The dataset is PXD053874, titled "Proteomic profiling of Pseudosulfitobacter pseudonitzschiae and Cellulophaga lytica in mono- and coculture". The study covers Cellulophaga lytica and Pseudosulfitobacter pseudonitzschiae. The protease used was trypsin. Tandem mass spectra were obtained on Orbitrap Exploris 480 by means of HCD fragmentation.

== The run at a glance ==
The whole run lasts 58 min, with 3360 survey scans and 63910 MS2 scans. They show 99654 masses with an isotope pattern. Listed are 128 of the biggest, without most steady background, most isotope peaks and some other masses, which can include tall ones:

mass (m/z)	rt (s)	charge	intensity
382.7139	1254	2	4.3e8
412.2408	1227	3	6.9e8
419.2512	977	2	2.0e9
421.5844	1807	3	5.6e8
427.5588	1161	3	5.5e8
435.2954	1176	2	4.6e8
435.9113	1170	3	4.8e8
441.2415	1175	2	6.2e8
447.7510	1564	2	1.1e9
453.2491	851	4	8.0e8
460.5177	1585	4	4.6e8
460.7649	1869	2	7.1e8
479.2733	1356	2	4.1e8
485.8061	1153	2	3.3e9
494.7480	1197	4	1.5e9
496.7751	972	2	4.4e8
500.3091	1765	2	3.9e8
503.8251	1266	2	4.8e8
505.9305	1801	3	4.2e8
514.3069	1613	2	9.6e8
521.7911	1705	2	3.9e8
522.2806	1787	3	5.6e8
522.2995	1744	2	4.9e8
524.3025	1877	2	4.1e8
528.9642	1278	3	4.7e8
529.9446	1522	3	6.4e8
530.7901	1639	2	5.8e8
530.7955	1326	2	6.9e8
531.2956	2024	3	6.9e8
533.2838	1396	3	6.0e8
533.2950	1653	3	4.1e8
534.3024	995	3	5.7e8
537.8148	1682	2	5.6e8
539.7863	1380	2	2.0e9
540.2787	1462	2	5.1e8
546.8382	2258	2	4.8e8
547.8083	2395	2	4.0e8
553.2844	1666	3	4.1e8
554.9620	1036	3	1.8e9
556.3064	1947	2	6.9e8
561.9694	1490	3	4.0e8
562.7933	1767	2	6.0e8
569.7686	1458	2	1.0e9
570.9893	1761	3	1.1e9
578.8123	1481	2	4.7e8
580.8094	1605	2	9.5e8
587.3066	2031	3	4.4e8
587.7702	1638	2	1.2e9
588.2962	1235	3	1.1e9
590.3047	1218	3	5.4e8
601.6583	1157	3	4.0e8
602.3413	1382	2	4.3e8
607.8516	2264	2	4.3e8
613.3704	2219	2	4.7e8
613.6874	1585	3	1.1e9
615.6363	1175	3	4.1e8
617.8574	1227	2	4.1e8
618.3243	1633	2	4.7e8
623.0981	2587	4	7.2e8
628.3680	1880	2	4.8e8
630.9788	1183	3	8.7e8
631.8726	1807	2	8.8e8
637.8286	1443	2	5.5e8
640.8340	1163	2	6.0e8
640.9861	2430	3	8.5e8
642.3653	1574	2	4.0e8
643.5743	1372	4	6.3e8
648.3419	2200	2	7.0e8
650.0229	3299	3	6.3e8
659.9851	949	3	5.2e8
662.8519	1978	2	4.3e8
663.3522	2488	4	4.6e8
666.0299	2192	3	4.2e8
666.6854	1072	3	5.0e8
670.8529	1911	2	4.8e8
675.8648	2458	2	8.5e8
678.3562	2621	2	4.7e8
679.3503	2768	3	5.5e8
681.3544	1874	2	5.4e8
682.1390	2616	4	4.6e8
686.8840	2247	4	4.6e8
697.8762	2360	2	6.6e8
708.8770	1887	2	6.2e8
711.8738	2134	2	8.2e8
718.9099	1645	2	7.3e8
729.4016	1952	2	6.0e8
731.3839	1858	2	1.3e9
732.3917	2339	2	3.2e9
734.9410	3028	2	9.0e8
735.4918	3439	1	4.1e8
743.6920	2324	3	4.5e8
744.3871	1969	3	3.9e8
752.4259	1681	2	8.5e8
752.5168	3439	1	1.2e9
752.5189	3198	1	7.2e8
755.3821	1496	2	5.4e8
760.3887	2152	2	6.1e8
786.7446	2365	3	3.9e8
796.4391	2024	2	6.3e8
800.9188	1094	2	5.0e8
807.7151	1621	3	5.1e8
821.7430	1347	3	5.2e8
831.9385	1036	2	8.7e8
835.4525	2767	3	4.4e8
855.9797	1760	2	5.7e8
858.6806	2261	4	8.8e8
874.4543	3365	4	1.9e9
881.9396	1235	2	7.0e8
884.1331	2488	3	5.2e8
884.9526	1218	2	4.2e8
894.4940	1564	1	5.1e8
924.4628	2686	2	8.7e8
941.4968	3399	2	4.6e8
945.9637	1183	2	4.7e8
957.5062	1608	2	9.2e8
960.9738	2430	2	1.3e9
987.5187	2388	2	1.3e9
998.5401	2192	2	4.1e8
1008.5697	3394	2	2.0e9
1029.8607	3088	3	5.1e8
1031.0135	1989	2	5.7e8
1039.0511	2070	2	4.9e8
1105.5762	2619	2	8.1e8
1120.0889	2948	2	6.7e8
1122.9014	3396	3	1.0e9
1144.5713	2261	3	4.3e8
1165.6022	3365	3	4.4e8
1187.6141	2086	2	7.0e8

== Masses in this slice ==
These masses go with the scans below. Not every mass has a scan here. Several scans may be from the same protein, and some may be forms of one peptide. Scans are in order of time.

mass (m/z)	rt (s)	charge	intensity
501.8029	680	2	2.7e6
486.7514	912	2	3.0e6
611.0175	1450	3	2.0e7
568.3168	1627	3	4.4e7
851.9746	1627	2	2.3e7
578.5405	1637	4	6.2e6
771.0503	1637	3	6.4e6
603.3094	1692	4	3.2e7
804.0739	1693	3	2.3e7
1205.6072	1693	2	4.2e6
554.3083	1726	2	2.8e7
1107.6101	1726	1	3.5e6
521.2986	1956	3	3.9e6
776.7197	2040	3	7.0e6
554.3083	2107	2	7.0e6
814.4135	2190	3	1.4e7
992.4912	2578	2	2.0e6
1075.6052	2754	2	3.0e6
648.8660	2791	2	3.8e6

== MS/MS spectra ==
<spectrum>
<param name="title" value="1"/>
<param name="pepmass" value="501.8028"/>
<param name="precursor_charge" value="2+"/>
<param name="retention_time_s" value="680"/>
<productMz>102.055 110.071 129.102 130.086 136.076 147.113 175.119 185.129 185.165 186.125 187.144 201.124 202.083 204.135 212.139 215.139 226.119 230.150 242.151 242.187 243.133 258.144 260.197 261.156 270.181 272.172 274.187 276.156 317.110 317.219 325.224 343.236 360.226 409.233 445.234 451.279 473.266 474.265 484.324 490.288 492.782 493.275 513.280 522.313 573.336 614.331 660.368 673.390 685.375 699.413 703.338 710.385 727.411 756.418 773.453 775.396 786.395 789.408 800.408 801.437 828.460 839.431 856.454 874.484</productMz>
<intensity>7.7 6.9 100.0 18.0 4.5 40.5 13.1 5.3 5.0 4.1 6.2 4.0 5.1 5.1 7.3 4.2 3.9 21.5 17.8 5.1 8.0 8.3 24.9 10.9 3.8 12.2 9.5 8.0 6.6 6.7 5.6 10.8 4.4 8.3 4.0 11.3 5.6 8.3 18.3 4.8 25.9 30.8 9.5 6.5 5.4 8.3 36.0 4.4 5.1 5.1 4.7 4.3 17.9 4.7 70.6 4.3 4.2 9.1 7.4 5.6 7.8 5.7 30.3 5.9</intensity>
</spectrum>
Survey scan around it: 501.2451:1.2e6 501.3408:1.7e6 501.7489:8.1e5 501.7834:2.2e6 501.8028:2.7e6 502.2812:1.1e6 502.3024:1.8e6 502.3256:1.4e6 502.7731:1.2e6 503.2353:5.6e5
What each peak is: y1-H2O = 129.102, y1-NH3 = 130.086, y1 = 147.113, b2-H2O = 212.139, b2 = 230.150, y2 = 261.156, b3-H2O = 325.224, b3 = 343.236, y3 = 360.226, y8^2 = 451.279, y4 = 474.265, y5 = 573.336, y6 = 660.368, y7-NH3 = 756.418, y7 = 773.453
Call: TKLSVNVNK, very strong, 99%
Protein: Pyridoxine 5'-phosphate synthase (pdxJ, F0RD62)
Another precursor seems to contribute: QLRDTLEK/2 at m/z 501.78, with b2 = 242.151, y2 = 276.156, y4 = 490.288, b4 = 513.280, b5 = 614.331, b6 = 727.411, b7 = 856.454

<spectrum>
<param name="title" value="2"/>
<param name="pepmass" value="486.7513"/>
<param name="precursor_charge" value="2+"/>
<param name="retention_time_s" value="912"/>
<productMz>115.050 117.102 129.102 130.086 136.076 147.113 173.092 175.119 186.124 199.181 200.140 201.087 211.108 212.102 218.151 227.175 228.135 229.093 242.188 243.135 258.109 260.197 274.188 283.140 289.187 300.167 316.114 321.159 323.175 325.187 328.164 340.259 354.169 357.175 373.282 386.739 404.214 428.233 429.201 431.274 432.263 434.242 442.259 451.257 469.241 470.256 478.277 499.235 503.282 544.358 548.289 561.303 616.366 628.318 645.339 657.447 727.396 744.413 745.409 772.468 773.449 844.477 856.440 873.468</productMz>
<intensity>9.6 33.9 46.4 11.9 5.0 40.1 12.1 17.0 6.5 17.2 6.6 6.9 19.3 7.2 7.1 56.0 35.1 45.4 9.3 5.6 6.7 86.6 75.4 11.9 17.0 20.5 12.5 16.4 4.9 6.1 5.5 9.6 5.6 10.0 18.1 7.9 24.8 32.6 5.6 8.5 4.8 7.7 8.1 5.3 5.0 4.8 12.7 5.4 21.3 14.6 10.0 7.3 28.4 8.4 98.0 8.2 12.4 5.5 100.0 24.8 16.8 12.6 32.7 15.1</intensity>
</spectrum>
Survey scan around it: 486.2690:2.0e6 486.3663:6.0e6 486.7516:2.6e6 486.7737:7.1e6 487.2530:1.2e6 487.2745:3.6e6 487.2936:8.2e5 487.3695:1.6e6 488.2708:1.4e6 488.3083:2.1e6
What each peak is: b2 = 115.050, y1-H2O = 129.102, y1-NH3 = 130.086, y1 = 147.113, b3 = 229.093, a4 = 300.167, y2 = 321.159, y5^2 = 323.175, int. PNL = 325.187, b4 = 328.164, y3 = 434.242, int. PNLC[+71.0371] = 499.235, y4 = 548.289, y5-NH3 = 628.318, y5 = 645.339, y6 = 744.413
Call: GGNVPNLC[+71.0371]K, strong, 90%
Protein: Pyridoxine 5'-phosphate synthase (pdxJ, F0RD62)
Another precursor seems to contribute: VQELVDAAK/2 at m/z 486.77, with y2 = 218.151, b2 = 228.135, y3 = 289.187, b3 = 357.175, y4 = 404.214, y5 = 503.282, y6 = 616.366, y7 = 745.409, y8 = 873.468

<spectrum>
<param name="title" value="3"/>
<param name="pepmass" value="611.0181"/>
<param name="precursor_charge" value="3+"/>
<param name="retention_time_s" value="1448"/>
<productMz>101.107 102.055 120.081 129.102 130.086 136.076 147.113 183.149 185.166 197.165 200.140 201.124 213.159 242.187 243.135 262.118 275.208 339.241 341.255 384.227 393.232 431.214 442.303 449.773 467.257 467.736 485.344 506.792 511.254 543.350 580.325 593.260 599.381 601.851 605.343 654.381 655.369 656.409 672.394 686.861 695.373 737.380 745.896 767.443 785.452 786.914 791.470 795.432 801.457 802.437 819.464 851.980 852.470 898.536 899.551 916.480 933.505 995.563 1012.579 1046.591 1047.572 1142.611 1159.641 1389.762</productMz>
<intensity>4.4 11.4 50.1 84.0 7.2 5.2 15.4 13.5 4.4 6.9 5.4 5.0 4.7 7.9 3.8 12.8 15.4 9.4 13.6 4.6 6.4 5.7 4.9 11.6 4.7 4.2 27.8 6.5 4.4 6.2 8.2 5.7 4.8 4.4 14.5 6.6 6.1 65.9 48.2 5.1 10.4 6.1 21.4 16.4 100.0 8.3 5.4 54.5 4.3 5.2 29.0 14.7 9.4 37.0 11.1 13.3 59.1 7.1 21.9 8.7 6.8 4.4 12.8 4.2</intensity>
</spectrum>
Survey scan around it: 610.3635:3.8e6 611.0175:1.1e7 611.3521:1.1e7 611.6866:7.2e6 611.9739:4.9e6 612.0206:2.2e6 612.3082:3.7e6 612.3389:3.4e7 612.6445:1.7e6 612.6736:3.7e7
What each peak is: a1 = 101.107, Imm-E = 102.055, Imm-F = 120.081, y1-H2O = 129.102, y1-NH3 = 130.086, y1 = 147.113, int. IV-CO = 185.166, int. VT = 201.124, int. IV = 213.159, b2 = 242.187, int. IE = 243.135, int. FN = 262.118, y2 = 275.208, int. PIK = 339.241, b3 = 341.255, y7-H2O^2 = 384.227, y7^2 = 393.232, int. VTTE = 431.214, b4 = 442.303, y8^2 = 449.773, b8^2 = 467.257, y4 = 485.344, y9^2 = 506.792, b5 = 543.350, y10^2 = 580.325, parent-NH3^3 = 605.343, b6-H2O = 654.381, b6-NH3 = 655.369, y6 = 656.409, b6 = 672.394, y12-NH3^2 = 686.861, y12^2 = 695.373, y13-NH3^2 = 737.380, y13^2 = 745.896, y7-H2O = 767.443, y7 = 785.452, y14-NH3^2 = 786.914, a7 = 791.470, y14^2 = 795.432, b7-H2O = 801.457, b7-NH3 = 802.437, b7 = 819.464, y15^2 = 851.980, y8 = 898.536, b8-NH3 = 916.480, b8 = 933.505, y9 = 1012.579, b9 = 1046.591, y10-NH3 = 1142.611, y10 = 1159.641
Call: KIVTTEFNIEGNPIKK, very strong, 99%
Protein: Pyridoxine 5'-phosphate synthase (pdxJ, F0RD62)

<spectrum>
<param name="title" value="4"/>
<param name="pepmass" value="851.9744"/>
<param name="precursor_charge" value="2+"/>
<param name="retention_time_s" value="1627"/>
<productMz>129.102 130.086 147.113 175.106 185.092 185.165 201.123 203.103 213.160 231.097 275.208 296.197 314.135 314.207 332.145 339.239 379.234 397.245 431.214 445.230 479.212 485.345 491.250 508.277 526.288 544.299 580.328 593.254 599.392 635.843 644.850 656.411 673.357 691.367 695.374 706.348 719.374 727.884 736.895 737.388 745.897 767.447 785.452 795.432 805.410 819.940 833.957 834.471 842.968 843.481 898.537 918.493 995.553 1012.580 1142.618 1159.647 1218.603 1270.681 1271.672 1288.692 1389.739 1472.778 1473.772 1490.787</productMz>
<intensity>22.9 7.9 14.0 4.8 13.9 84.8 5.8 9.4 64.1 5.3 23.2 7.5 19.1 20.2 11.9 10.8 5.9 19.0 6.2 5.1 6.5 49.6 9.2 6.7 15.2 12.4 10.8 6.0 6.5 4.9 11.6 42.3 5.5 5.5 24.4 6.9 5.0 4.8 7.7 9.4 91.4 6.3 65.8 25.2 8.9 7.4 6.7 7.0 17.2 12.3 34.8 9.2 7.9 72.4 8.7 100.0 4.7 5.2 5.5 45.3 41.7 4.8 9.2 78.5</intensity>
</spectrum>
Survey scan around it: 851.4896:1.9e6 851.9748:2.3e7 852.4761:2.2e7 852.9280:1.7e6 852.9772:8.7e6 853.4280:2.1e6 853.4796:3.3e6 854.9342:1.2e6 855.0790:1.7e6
Against scan 3, the neutral mass is about 128.10 Da lighter. Recurring here: scan 3's y7, y8, y9, y10, y10^2, y12^2, y13^2 and y14^2. Shifted by that mass: scan 3's b3 to 213.160 (b2 here), b4 to 314.207 (b3 here), b6 to 544.299 (b5 here), b7 to 691.367 (b6 here), b8 to 805.410 (b7 here).
What each peak is: y1-H2O = 129.102, y1-NH3 = 130.086, y1 = 147.113, int. TT-CO = 175.106, int. TT-H2O = 185.092, a2 = 185.165, int. VT = 201.123, int. TT = 203.103, b2 = 213.160, int. TE = 231.097, y2 = 275.208, b3-H2O = 296.197, int. TTE-H2O = 314.135, b3 = 314.207, int. TTE = 332.145, int. PIK = 339.239, b4-H2O = 397.245, int. VTTE = 431.214, int. TTEF = 479.212, y4 = 485.345, b5-H2O = 526.288, b5 = 544.299, y10^2 = 580.328, y5 = 599.392, y11-H2O^2 = 635.843, y11^2 = 644.850, y6 = 656.411, b6-H2O = 673.357, b6 = 691.367, y12^2 = 695.374, y13-H2O^2 = 736.895, y13-NH3^2 = 737.388, y13^2 = 745.897, y7-H2O = 767.447, y7 = 785.452, y14^2 = 795.432, b7 = 805.410, parent-H2O^2 = 842.968, y8 = 898.537, b8 = 918.493, y9-NH3 = 995.553, y9 = 1012.580, y10-NH3 = 1142.618, y10 = 1159.647, b11 = 1218.603, y11-H2O = 1270.681, y11-NH3 = 1271.672, y11 = 1288.692, y12 = 1389.739, y13-H2O = 1472.778, y13-NH3 = 1473.772, y13 = 1490.787
Call: IVTTEFNIEGNPIKK, very strong, 99%
Protein: Pyridoxine 5'-phosphate synthase (pdxJ, F0RD62)

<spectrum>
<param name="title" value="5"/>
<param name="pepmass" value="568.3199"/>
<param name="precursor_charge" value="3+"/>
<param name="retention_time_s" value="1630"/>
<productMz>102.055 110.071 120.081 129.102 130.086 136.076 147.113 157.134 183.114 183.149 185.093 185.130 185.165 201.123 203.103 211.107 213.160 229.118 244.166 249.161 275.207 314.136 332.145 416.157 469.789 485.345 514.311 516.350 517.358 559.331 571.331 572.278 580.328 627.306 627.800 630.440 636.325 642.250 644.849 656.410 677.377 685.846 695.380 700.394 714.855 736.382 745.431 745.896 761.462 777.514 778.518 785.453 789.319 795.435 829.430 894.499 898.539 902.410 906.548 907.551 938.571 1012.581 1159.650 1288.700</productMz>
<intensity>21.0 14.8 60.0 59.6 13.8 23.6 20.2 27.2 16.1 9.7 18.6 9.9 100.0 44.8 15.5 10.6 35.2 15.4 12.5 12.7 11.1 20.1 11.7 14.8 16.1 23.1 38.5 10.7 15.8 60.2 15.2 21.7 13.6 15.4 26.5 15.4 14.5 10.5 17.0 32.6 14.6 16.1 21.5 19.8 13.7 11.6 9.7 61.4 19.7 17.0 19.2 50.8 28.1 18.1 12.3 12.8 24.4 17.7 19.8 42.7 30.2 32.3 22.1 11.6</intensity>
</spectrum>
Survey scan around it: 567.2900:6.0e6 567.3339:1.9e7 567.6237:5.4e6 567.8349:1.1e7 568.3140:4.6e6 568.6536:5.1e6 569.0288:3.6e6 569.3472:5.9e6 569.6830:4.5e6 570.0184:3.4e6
The same neutral mass as scan 4, at another charge and at about the same time. The peaks in common include that scan's y9, y10, y10^2, y11, y11^2, y12^2, y13^2 and y14^2.
What each peak is: Imm-E = 102.055, Imm-F = 120.081, y1-H2O = 129.102, y1-NH3 = 130.086, y1 = 147.113, int. VT-H2O = 183.114, int. TT-H2O = 185.093, a2 = 185.165, int. VT = 201.123, int. TT = 203.103, b2 = 213.160, y2 = 275.207, int. TTE-H2O = 314.136, int. TTE = 332.145, y4 = 485.345, y10^2 = 580.328, y11^2 = 644.849, y6 = 656.410, y12^2 = 695.380, y13^2 = 745.896, y7 = 785.453, y14^2 = 795.435, y8 = 898.539, y9 = 1012.581, y10 = 1159.650, y11 = 1288.700
Call: IVTTEFNIEGNPIKK, very strong, 99%
Protein: Pyridoxine 5'-phosphate synthase (pdxJ, F0RD62)

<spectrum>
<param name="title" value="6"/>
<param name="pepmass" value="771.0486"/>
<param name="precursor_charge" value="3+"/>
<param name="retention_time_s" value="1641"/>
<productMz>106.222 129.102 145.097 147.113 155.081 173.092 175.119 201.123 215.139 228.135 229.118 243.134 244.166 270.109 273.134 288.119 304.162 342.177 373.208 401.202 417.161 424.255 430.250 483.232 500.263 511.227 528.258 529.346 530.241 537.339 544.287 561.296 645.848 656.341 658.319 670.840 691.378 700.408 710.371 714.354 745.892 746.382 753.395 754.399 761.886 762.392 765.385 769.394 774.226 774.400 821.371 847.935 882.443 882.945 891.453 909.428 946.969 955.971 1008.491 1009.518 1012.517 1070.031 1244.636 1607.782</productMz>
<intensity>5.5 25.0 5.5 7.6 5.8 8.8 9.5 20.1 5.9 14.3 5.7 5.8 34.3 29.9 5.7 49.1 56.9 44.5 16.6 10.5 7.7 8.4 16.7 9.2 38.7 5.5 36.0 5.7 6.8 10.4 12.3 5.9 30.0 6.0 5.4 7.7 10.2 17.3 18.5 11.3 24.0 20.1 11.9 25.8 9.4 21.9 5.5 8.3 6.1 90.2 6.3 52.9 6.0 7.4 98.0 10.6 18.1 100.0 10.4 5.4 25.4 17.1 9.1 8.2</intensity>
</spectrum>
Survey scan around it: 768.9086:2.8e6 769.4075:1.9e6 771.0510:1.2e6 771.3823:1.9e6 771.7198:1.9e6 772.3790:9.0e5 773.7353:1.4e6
What each peak is: a2 = 145.097, b2-H2O = 155.081, b2 = 173.092, y1 = 175.119, int. DI-CO = 201.123, int. IT = 215.139, int. DI = 229.118, int. IE = 243.134, b3-H2O = 270.109, b3 = 288.119, y2 = 304.162, a4 = 373.208, b4 = 401.202, b5 = 530.241, y11^2 = 645.848, y12^2 = 710.371, y13^2 = 745.892, parent-NH3^3 = 765.385, y6 = 769.394, y14^2 = 774.400, b8 = 821.371, y15^2 = 847.935, y16-H2O^2 = 882.443, y16-NH3^2 = 882.945, y16^2 = 891.453, b18^2 = 946.969, y17^2 = 955.971, y18^2 = 1012.517, y19^2 = 1070.031
Call: ATDIESFGAEGITIHPRPDER, very strong, 99%
Protein: Pyridoxine 5'-phosphate synthase (pdxJ, F0RD62)

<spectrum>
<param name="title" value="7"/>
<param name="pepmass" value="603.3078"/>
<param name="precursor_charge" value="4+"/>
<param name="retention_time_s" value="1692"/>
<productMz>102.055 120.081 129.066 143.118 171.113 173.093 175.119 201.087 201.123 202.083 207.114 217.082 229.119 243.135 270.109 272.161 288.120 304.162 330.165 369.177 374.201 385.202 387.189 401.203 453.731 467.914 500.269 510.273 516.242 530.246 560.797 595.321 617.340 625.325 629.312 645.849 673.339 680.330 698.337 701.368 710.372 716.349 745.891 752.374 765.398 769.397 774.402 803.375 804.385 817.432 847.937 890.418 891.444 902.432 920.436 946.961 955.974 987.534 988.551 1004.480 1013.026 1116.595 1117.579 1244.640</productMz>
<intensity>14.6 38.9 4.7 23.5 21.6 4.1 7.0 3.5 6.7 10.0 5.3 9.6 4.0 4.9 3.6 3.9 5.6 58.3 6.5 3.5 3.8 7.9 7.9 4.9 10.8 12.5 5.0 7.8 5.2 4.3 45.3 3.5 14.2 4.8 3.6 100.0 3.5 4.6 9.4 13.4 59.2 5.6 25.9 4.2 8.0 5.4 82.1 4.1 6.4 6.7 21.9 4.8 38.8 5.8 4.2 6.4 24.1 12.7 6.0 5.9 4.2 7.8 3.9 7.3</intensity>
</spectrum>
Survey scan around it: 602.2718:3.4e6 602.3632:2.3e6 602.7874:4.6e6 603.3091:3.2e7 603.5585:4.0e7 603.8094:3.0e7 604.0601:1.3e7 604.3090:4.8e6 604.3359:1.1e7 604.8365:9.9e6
Relative to scan 6, this peptide measures about 99.08 Da heavier. Shared peaks include that scan's y6, y11^2, y12^2, y13^2, y14^2, y15^2, y16^2 and y17^2. Shifted by that mass: scan 6's b3 to 387.189 (b4 here), b4 to 500.269 (b5 here), b5 to 629.312 (b6 here), b8 to 920.436 (b9 here).
What each peak is: Imm-E = 102.055, Imm-F = 120.081, int. GA = 129.066, a2 = 143.118, b2 = 171.113, int. AT = 173.093, y1 = 175.119, int. AE = 201.087, int. DI-CO = 201.123, int. TD = 217.082, int. DI = 229.119, int. IE = 243.135, int. ATD-H2O = 270.109, b3 = 272.161, int. ATD = 288.120, y2 = 304.162, int. TDI = 330.165, b4-H2O = 369.177, y9^3 = 374.201, y6^2 = 385.202, b4 = 387.189, int. ATDI = 401.203, y7^2 = 453.731, b5 = 500.269, y8^2 = 510.273, y4 = 516.242, y9^2 = 560.797, y10^2 = 617.340, b6 = 629.312, y11^2 = 645.849, b7-H2O = 698.337, y12-H2O^2 = 701.368, y12^2 = 710.372, b7 = 716.349, y13^2 = 745.891, y6-NH3 = 752.374, y14-H2O^2 = 765.398, y6 = 769.397, y14^2 = 774.402, y15^2 = 847.937, y16^2 = 891.444, b9-H2O = 902.432, b9 = 920.436, y17-H2O^2 = 946.961, y17^2 = 955.974
Call: VATDIESFGAEGITIHPRPDER, very strong, 99%
Protein: Pyridoxine 5'-phosphate synthase (pdxJ, F0RD62)

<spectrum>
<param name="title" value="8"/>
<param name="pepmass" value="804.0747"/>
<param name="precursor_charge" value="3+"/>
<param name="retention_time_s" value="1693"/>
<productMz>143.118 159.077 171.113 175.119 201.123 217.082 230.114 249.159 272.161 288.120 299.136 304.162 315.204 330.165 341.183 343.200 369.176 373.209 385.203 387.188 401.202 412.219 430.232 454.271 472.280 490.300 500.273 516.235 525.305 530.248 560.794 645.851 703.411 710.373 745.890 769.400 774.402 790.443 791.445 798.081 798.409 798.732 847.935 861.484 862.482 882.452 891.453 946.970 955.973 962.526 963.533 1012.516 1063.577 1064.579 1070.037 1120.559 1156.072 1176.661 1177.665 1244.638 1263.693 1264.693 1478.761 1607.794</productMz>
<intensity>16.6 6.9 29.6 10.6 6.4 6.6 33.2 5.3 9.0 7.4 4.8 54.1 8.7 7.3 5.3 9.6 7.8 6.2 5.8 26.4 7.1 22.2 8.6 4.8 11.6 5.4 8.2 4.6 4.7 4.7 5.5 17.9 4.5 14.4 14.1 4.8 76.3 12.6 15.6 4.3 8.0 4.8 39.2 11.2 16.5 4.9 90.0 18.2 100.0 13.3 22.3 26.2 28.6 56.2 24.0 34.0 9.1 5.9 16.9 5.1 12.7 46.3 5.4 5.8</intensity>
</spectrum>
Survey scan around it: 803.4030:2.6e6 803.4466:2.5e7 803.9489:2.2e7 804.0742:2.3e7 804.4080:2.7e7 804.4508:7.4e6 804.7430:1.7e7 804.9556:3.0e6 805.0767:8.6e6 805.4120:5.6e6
Same neutral mass as scan 7, in a different charge state and at about the same time. Shared peaks include scan 7's y9^2, y11^2, y12^2, y13^2, y14^2, y15^2, y16^2 and y17^2.
What each peak is: a2 = 143.118, b2 = 171.113, y1 = 175.119, int. TD = 217.082, b3 = 272.161, int. ATD = 288.120, y2 = 304.162, int. TDI = 330.165, b4-H2O = 369.176, y6^2 = 385.203, b4 = 387.188, int. ATDI = 401.202, a5 = 472.280, b5 = 500.273, y9^2 = 560.794, y11^2 = 645.851, y12^2 = 710.373, y13^2 = 745.890, y6 = 769.400, y14^2 = 774.402, y15^2 = 847.935, y16-H2O^2 = 882.452, y16^2 = 891.453, y17-H2O^2 = 946.970, y17^2 = 955.973, y18^2 = 1012.516, y19^2 = 1070.037, y20^2 = 1120.559, y21^2 = 1156.072
Call: VATDIESFGAEGITIHPRPDER, very strong, 99%
Protein: Pyridoxine 5'-phosphate synthase (pdxJ, F0RD62)
Another precursor seems to contribute: SAAISITTASNVTLTR/2 at m/z 803.45, with b2 = 159.077, b3 = 230.114, b4 = 343.200, b5 = 430.232, y4 = 490.300, y6 = 703.411, y7 = 790.443, y8 = 861.484, y9 = 962.526, y10 = 1063.577, y11 = 1176.661, y12 = 1263.693

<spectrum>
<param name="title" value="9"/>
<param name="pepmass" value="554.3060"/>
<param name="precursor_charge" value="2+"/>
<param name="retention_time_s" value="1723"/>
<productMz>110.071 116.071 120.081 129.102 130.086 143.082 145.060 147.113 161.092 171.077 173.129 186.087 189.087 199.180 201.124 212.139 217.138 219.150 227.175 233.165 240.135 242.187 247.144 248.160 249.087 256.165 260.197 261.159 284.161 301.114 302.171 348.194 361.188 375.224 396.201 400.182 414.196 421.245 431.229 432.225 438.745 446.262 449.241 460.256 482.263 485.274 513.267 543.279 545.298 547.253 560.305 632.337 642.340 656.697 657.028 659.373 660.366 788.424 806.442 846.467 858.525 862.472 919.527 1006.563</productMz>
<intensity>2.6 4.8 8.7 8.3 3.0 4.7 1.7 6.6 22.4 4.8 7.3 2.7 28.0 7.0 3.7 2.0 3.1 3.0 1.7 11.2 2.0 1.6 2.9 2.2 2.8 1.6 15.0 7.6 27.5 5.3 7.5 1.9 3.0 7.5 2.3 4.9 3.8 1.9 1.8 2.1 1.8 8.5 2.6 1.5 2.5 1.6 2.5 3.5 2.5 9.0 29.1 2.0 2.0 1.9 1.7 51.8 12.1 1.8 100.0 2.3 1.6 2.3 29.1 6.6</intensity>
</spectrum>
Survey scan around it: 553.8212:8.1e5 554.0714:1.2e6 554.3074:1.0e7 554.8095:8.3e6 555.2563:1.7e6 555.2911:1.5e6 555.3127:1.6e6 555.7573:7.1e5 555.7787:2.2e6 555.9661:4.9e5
What each peak is: Imm-F = 120.081, y1-H2O = 129.102, y1-NH3 = 130.086, y1 = 147.113, a2 = 161.092, b2-H2O = 171.077, int. SI-CO = 173.129, int. NA = 186.087, b2 = 189.087, int. SI = 201.124, int. FV-CO = 219.150, int. IF-CO = 233.165, y2-H2O = 242.187, int. FV = 247.144, y2 = 260.197, int. IF = 261.159, b3-H2O = 284.161, int. NAD = 301.114, b3 = 302.171, int. SIF = 348.194, int. FVN = 361.188, y3 = 375.224, int. VNAD = 400.182, int. NADL = 414.196, a4 = 421.245, b4-H2O = 431.229, int. FVNA = 432.225, y4 = 446.262, b4 = 449.241, y5-NH3 = 543.279, parent-H2O^2 = 545.298, y5 = 560.305, y6 = 659.373, y7-H2O = 788.424, y7 = 806.442, y8 = 919.527, y9 = 1006.563
Call: TSIFVNADLK, very strong, 99%
Protein: Pyridoxine 5'-phosphate synthase (pdxJ, F0RD62)

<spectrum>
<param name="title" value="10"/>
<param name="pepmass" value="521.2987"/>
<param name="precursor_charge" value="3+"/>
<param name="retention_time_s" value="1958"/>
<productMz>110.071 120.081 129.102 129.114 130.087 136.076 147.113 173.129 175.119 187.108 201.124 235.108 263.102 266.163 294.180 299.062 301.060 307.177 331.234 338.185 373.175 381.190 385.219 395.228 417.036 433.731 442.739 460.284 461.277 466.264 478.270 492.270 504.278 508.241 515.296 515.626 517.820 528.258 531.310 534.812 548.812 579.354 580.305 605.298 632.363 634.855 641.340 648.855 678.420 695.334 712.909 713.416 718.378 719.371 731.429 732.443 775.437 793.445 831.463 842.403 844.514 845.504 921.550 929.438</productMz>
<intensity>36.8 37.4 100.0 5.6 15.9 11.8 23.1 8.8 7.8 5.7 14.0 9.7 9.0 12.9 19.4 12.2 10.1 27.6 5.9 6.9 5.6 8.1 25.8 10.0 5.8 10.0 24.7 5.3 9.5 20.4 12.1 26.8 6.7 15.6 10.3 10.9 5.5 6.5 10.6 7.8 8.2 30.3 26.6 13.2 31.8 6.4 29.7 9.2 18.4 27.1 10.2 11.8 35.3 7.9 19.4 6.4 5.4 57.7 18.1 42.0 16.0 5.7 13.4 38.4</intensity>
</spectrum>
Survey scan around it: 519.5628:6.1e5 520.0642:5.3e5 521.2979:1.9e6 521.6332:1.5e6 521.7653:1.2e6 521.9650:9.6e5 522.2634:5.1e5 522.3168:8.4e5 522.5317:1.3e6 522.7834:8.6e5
What each peak is: Imm-H = 110.071, Imm-F = 120.081, y1-H2O = 129.102, y1-NH3 = 130.087, y1 = 147.113, int. DF-CO = 235.108, int. DF = 263.102, b2 = 266.163, y2 = 294.180, b3 = 381.190, b6^2 = 385.219, y3 = 395.228, b7-H2O^2 = 433.731, b7^2 = 442.739, y8^2 = 461.277, y4 = 466.264, b8^2 = 492.270, parent-H2O^3 = 515.296, parent-NH3^3 = 515.626, y9^2 = 517.820, b4 = 528.258, b9^2 = 548.812, y5 = 579.354, b11^2 = 634.855, b5 = 641.340, y11^2 = 648.855, y6 = 678.420, y12^2 = 712.909, y12^2 M+1 = 713.416, y7-H2O = 775.437, y7 = 793.445, y8 = 921.550
Call: HKDFLKDVIATFK, very strong, 99%
Protein: Pyridoxine 5'-phosphate synthase (pdxJ, F0RD62)

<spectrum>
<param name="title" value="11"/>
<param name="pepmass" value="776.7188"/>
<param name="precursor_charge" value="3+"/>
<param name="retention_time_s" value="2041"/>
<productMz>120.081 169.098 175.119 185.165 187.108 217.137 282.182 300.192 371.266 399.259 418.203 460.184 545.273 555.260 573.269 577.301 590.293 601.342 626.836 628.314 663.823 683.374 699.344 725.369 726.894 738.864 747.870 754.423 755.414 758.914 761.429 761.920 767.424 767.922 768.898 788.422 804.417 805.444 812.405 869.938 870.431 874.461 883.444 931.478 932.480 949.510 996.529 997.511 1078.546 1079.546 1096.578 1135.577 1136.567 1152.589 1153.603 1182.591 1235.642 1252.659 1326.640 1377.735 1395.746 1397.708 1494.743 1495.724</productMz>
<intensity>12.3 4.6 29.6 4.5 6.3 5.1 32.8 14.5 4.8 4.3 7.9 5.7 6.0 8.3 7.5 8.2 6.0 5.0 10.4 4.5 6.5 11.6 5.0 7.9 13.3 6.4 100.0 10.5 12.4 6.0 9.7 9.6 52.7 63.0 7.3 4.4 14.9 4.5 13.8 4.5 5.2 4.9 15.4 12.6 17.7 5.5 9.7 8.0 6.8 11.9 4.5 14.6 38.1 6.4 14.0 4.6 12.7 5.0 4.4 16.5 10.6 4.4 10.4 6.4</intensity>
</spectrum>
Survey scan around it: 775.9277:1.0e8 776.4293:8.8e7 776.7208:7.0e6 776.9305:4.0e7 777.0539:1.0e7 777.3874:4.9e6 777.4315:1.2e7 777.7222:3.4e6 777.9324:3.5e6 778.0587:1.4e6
What each peak is: Imm-F = 120.081, y1 = 175.119, int. IPA = 282.182, y4 = 418.203, b5-NH3 = 460.184, y5 = 555.260, b6-NH3 = 573.269, b6 = 590.293, y14^2 = 663.823, y15^2 = 699.344, y7 = 725.369, y16-H2O^2 = 738.864, y16^2 = 747.870, y17^2 = 804.417, y8 = 812.405, y18^2 = 869.938, y9 = 883.444, b9 = 931.478, y10 = 996.529, y12 = 1182.591, y14 = 1326.640, y16 = 1494.743
Call: ASFGNIMIPAGSGELASGLHGEGR, very strong, 99%
Protein: Coenzyme A biosynthesis bifunctional protein CoaBC (coaBC, F0RF91)

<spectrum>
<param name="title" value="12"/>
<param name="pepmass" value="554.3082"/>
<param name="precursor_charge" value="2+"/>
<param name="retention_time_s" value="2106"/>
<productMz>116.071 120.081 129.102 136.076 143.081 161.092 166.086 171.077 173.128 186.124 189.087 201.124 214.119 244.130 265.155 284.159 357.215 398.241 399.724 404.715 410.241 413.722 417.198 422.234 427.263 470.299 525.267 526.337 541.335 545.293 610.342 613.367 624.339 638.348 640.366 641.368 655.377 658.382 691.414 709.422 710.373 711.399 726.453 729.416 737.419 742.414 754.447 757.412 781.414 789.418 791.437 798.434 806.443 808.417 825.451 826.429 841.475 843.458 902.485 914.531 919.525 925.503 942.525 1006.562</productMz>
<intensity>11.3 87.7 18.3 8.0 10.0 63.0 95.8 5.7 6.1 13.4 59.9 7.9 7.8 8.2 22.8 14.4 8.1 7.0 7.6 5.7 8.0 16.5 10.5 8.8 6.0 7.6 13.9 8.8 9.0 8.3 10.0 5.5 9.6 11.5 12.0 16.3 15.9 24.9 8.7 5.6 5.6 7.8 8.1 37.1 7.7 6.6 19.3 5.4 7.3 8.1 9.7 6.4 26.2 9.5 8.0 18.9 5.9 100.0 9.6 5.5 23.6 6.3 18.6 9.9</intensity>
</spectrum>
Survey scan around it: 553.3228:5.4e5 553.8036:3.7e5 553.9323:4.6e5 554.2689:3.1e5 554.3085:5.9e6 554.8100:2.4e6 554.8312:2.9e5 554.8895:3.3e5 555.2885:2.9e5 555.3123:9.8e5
The same precursor as scan 9, but 6 min later. The peaks in common include that scan's b2, y7, y8 and y9.
What each peak is: Imm-F = 120.081, y1-H2O = 129.102, a2 = 161.092, b2-H2O = 171.077, b2 = 189.087, b3-H2O = 284.159, y3-H2O = 357.215, parent-H2O^2 = 545.293, y6-H2O = 641.368, y7-NH3 = 789.418, y7 = 806.443, y8-NH3 = 902.485, y8 = 919.525, y9 = 1006.562
Call: TSIFVNADLK, strong, 90%
Protein: Pyridoxine 5'-phosphate synthase (pdxJ, F0RD62)

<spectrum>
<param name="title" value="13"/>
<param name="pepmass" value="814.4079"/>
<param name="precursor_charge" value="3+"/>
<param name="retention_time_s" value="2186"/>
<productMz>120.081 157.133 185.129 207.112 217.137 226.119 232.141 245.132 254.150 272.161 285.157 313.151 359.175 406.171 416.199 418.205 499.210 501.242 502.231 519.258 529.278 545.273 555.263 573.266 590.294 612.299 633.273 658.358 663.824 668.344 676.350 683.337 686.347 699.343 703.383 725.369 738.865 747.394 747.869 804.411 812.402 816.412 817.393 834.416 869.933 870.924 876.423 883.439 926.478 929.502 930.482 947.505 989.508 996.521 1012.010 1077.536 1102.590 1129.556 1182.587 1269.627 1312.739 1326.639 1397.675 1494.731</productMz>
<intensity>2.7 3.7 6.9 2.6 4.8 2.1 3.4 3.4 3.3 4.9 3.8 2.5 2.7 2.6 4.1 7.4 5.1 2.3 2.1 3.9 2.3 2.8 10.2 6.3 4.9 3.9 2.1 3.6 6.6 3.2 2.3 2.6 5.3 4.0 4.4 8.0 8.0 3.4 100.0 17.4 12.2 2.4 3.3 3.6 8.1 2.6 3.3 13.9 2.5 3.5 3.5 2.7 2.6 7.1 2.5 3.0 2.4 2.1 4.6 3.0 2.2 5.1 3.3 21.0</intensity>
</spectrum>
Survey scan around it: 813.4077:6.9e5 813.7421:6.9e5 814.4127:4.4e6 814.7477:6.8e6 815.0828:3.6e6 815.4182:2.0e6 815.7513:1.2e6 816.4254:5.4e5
Against scan 11, the neutral mass is about 113.07 Da heavier. Shared peaks include that scan's y12, y14, y14^2, y15^2, y16, y16^2, y17^2 and y18^2.
What each peak is: Imm-F = 120.081, a2 = 157.133, b2 = 185.129, int. IM-CO = 217.137, int. PAG = 226.119, y2 = 232.141, int. IM = 245.132, b3-H2O = 254.150, b3 = 272.161, int. GNI = 285.157, int. PAGS = 313.151, int. NIM = 359.175, int. SFGN = 406.171, int. GNIM = 416.199, y4 = 418.205, y5 = 555.263, b6-NH3 = 573.266, b6 = 590.294, y14^2 = 663.824, y6 = 668.344, b7-NH3 = 686.347, y15^2 = 699.343, b7 = 703.383, y7 = 725.369, y16-H2O^2 = 738.865, y16^2 = 747.869, y17^2 = 804.411, y8 = 812.402, b8-H2O = 816.412, b8-NH3 = 817.393, b8 = 834.416, y18^2 = 869.933, y9 = 883.439, y19^2 = 926.478, b9-NH3 = 930.482, b9 = 947.505, y10 = 996.521, y21^2 = 1012.010, y12 = 1182.587, y13 = 1269.627, y14 = 1326.639, y15 = 1397.675, y16 = 1494.731
Call: LASFGNIMIPAGSGELASGLHGEGR, strong, 90%
Protein: Coenzyme A biosynthesis bifunctional protein CoaBC (coaBC, F0RF91)

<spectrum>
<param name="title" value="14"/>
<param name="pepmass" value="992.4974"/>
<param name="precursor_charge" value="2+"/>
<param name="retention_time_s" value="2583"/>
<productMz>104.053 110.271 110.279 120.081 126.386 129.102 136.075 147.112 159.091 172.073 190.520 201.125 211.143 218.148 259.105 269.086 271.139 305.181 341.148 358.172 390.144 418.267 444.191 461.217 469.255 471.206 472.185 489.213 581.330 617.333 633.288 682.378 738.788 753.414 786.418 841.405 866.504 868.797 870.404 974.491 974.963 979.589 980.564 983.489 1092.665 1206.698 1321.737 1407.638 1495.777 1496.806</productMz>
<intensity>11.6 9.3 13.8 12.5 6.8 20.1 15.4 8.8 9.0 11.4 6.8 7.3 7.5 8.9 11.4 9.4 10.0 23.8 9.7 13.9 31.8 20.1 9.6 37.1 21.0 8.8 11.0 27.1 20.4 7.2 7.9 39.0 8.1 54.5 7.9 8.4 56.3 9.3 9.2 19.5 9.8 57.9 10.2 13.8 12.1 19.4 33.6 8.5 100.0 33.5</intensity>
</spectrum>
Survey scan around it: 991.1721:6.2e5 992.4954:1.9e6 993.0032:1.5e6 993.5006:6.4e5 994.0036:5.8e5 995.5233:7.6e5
What each peak is: Imm-M = 104.053, y1-H2O = 129.102, Imm-Y = 136.075, y1 = 147.112, int. NG = 172.073, y2-NH3 = 201.125, y2 = 218.148, int. SNG = 259.105, int. NGV = 271.139, y3 = 305.181, int. SNGV = 358.172, b4 = 390.144, y4 = 418.267, a5 = 461.217, b5-H2O = 471.206, b5-NH3 = 472.185, b5 = 489.213, y5 = 581.330, y6 = 682.378, y7 = 753.414, y8 = 866.504, y9 = 979.589, parent-H2O^2 = 983.489, y10 = 1092.665, y11 = 1206.698, y12 = 1321.737, y13 = 1495.777
Call: MSNGVC[+71.0371]DNLLLATYLSAK, strong, 90%
Protein: Coenzyme A biosynthesis bifunctional protein CoaBC (coaBC, F0RF91)

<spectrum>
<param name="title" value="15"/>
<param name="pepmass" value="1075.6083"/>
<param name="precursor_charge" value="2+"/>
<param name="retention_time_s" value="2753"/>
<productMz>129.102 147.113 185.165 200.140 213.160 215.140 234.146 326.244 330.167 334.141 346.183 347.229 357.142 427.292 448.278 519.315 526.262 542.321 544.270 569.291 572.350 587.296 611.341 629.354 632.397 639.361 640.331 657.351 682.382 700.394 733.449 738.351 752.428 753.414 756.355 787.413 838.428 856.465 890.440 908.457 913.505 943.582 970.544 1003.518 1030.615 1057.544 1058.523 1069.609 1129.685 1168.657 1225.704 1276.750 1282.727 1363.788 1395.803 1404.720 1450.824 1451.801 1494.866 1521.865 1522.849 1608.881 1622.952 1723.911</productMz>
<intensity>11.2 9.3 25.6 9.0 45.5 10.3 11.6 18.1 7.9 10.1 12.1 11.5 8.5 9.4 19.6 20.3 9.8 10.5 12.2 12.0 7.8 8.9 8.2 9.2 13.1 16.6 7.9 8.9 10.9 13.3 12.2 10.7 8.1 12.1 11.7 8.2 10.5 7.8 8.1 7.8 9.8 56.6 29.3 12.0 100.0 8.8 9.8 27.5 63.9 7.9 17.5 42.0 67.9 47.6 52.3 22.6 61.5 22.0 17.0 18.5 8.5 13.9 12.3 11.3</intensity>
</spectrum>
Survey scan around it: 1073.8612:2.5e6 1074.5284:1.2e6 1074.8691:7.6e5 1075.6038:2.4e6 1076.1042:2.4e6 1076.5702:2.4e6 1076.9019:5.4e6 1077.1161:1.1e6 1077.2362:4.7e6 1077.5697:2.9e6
What each peak is: y1-H2O = 129.102, y1 = 147.113, a2 = 185.165, b2 = 213.160, int. LT = 215.140, y2 = 234.146, b3 = 326.244, int. LTD = 330.167, y3 = 347.229, b4 = 427.292, y4 = 448.278, y5 = 519.315, b5 = 542.321, b6-H2O = 611.341, b6 = 629.354, y6 = 632.397, b7 = 700.394, y7 = 733.449, y15-H2O^2 = 752.428, b8 = 787.413, y9 = 943.582, b10-H2O = 1003.518, y10 = 1030.615, y11 = 1129.685, y12 = 1276.750, y13 = 1363.788, y14 = 1450.824, y15 = 1521.865, y16 = 1608.881, y17 = 1723.911
Call: VILTDSASSFVSPLTLATLSK, very strong, 99%
Protein: Coenzyme A biosynthesis bifunctional protein CoaBC (coaBC, F0RF91)

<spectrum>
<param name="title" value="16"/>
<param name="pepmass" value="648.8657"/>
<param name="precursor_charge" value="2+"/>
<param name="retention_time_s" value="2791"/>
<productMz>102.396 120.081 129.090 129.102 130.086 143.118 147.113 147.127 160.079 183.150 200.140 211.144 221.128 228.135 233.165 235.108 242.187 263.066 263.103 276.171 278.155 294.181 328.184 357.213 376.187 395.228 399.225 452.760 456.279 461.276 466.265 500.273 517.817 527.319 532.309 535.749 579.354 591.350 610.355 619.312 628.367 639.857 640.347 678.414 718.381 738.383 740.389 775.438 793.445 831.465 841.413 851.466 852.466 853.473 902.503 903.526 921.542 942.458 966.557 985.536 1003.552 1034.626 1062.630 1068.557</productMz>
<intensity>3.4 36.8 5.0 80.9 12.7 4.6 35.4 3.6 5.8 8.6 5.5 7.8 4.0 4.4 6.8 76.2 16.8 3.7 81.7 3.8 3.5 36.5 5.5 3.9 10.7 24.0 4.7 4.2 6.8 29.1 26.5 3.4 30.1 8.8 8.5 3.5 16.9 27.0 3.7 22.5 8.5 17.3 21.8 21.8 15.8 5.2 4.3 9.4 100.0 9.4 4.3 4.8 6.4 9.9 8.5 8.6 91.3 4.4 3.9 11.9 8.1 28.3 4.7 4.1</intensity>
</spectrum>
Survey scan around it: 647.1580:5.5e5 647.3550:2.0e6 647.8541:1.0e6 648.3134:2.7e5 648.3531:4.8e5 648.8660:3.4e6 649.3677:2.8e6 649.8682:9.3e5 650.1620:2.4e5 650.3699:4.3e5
Relative to scan 10, this peptide measures about 265.16 Da lighter. Shared peaks include scan 10's y3, y4, y5, y6, y7, y8, y8^2 and y9^2. Shifted by that mass: that scan's b4 to 263.103 (b2 here), b5 to 376.187 (b3 here).
What each peak is: Imm-F = 120.081, y1-H2O = 129.102, y1-NH3 = 130.086, y1 = 147.113, a2 = 235.108, int. LK = 242.187, b2 = 263.103, y2-H2O = 276.171, y2 = 294.181, int. LKD = 357.213, b3 = 376.187, y3 = 395.228, int. DVIA = 399.225, y8-NH3^2 = 452.760, int. LKDV = 456.279, y8^2 = 461.276, y4 = 466.265, y9^2 = 517.817, y5 = 579.354, y10^2 = 591.350, b5 = 619.312, parent-H2O^2 = 639.857, parent-NH3^2 = 640.347, y6 = 678.414, b6 = 718.381, y7-H2O = 775.438, y7 = 793.445, b7 = 831.465, b8 = 902.503, y8-H2O = 903.526, y8 = 921.542, b9-H2O = 985.536, b9 = 1003.552, y9 = 1034.626
Call: DFLKDVIATFK, very strong, 99%
Protein: Pyridoxine 5'-phosphate synthase (pdxJ, F0RD62)

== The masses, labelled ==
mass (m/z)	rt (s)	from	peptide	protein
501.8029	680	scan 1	TKLSVNVNK	pdxJ
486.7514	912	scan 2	GGNVPNLC[+71.0371]K	pdxJ
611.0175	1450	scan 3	KIVTTEFNIEGNPIKK	pdxJ
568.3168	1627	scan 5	IVTTEFNIEGNPIKK	pdxJ
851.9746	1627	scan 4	IVTTEFNIEGNPIKK	pdxJ
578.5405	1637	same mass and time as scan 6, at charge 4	ATDIESFGAEGITIHPRPDER	pdxJ
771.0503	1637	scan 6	ATDIESFGAEGITIHPRPDER	pdxJ
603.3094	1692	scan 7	VATDIESFGAEGITIHPRPDER	pdxJ
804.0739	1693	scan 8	VATDIESFGAEGITIHPRPDER	pdxJ
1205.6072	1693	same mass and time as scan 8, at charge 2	VATDIESFGAEGITIHPRPDER	pdxJ
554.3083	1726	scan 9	TSIFVNADLK	pdxJ
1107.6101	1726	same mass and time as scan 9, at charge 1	TSIFVNADLK	pdxJ
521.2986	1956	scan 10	HKDFLKDVIATFK	pdxJ
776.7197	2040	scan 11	ASFGNIMIPAGSGELASGLHGEGR	coaBC
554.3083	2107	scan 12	TSIFVNADLK	pdxJ
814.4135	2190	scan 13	LASFGNIMIPAGSGELASGLHGEGR	coaBC
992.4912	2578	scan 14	MSNGVC[+71.0371]DNLLLATYLSAK	coaBC
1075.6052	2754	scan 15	VILTDSASSFVSPLTLATLSK	coaBC
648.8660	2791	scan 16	DFLKDVIATFK	pdxJ

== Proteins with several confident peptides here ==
- Scans 1, 2, 3, 4, 5, 6, 7, 8, 9, 10, 12 and 16: 9 peptides of Pyridoxine 5'-phosphate synthase (pdxJ, F0RD62). These scans cover residues 2-10, 19-49, 61-76, 110-122 and 128-137 of its 237 residues.
- Scans 11, 13, 14 and 15: 4 peptides of Coenzyme A biosynthesis bifunctional protein CoaBC (coaBC, F0RF91). These scans cover residues 36-56, 100-117 and 143-167 of its 402 residues.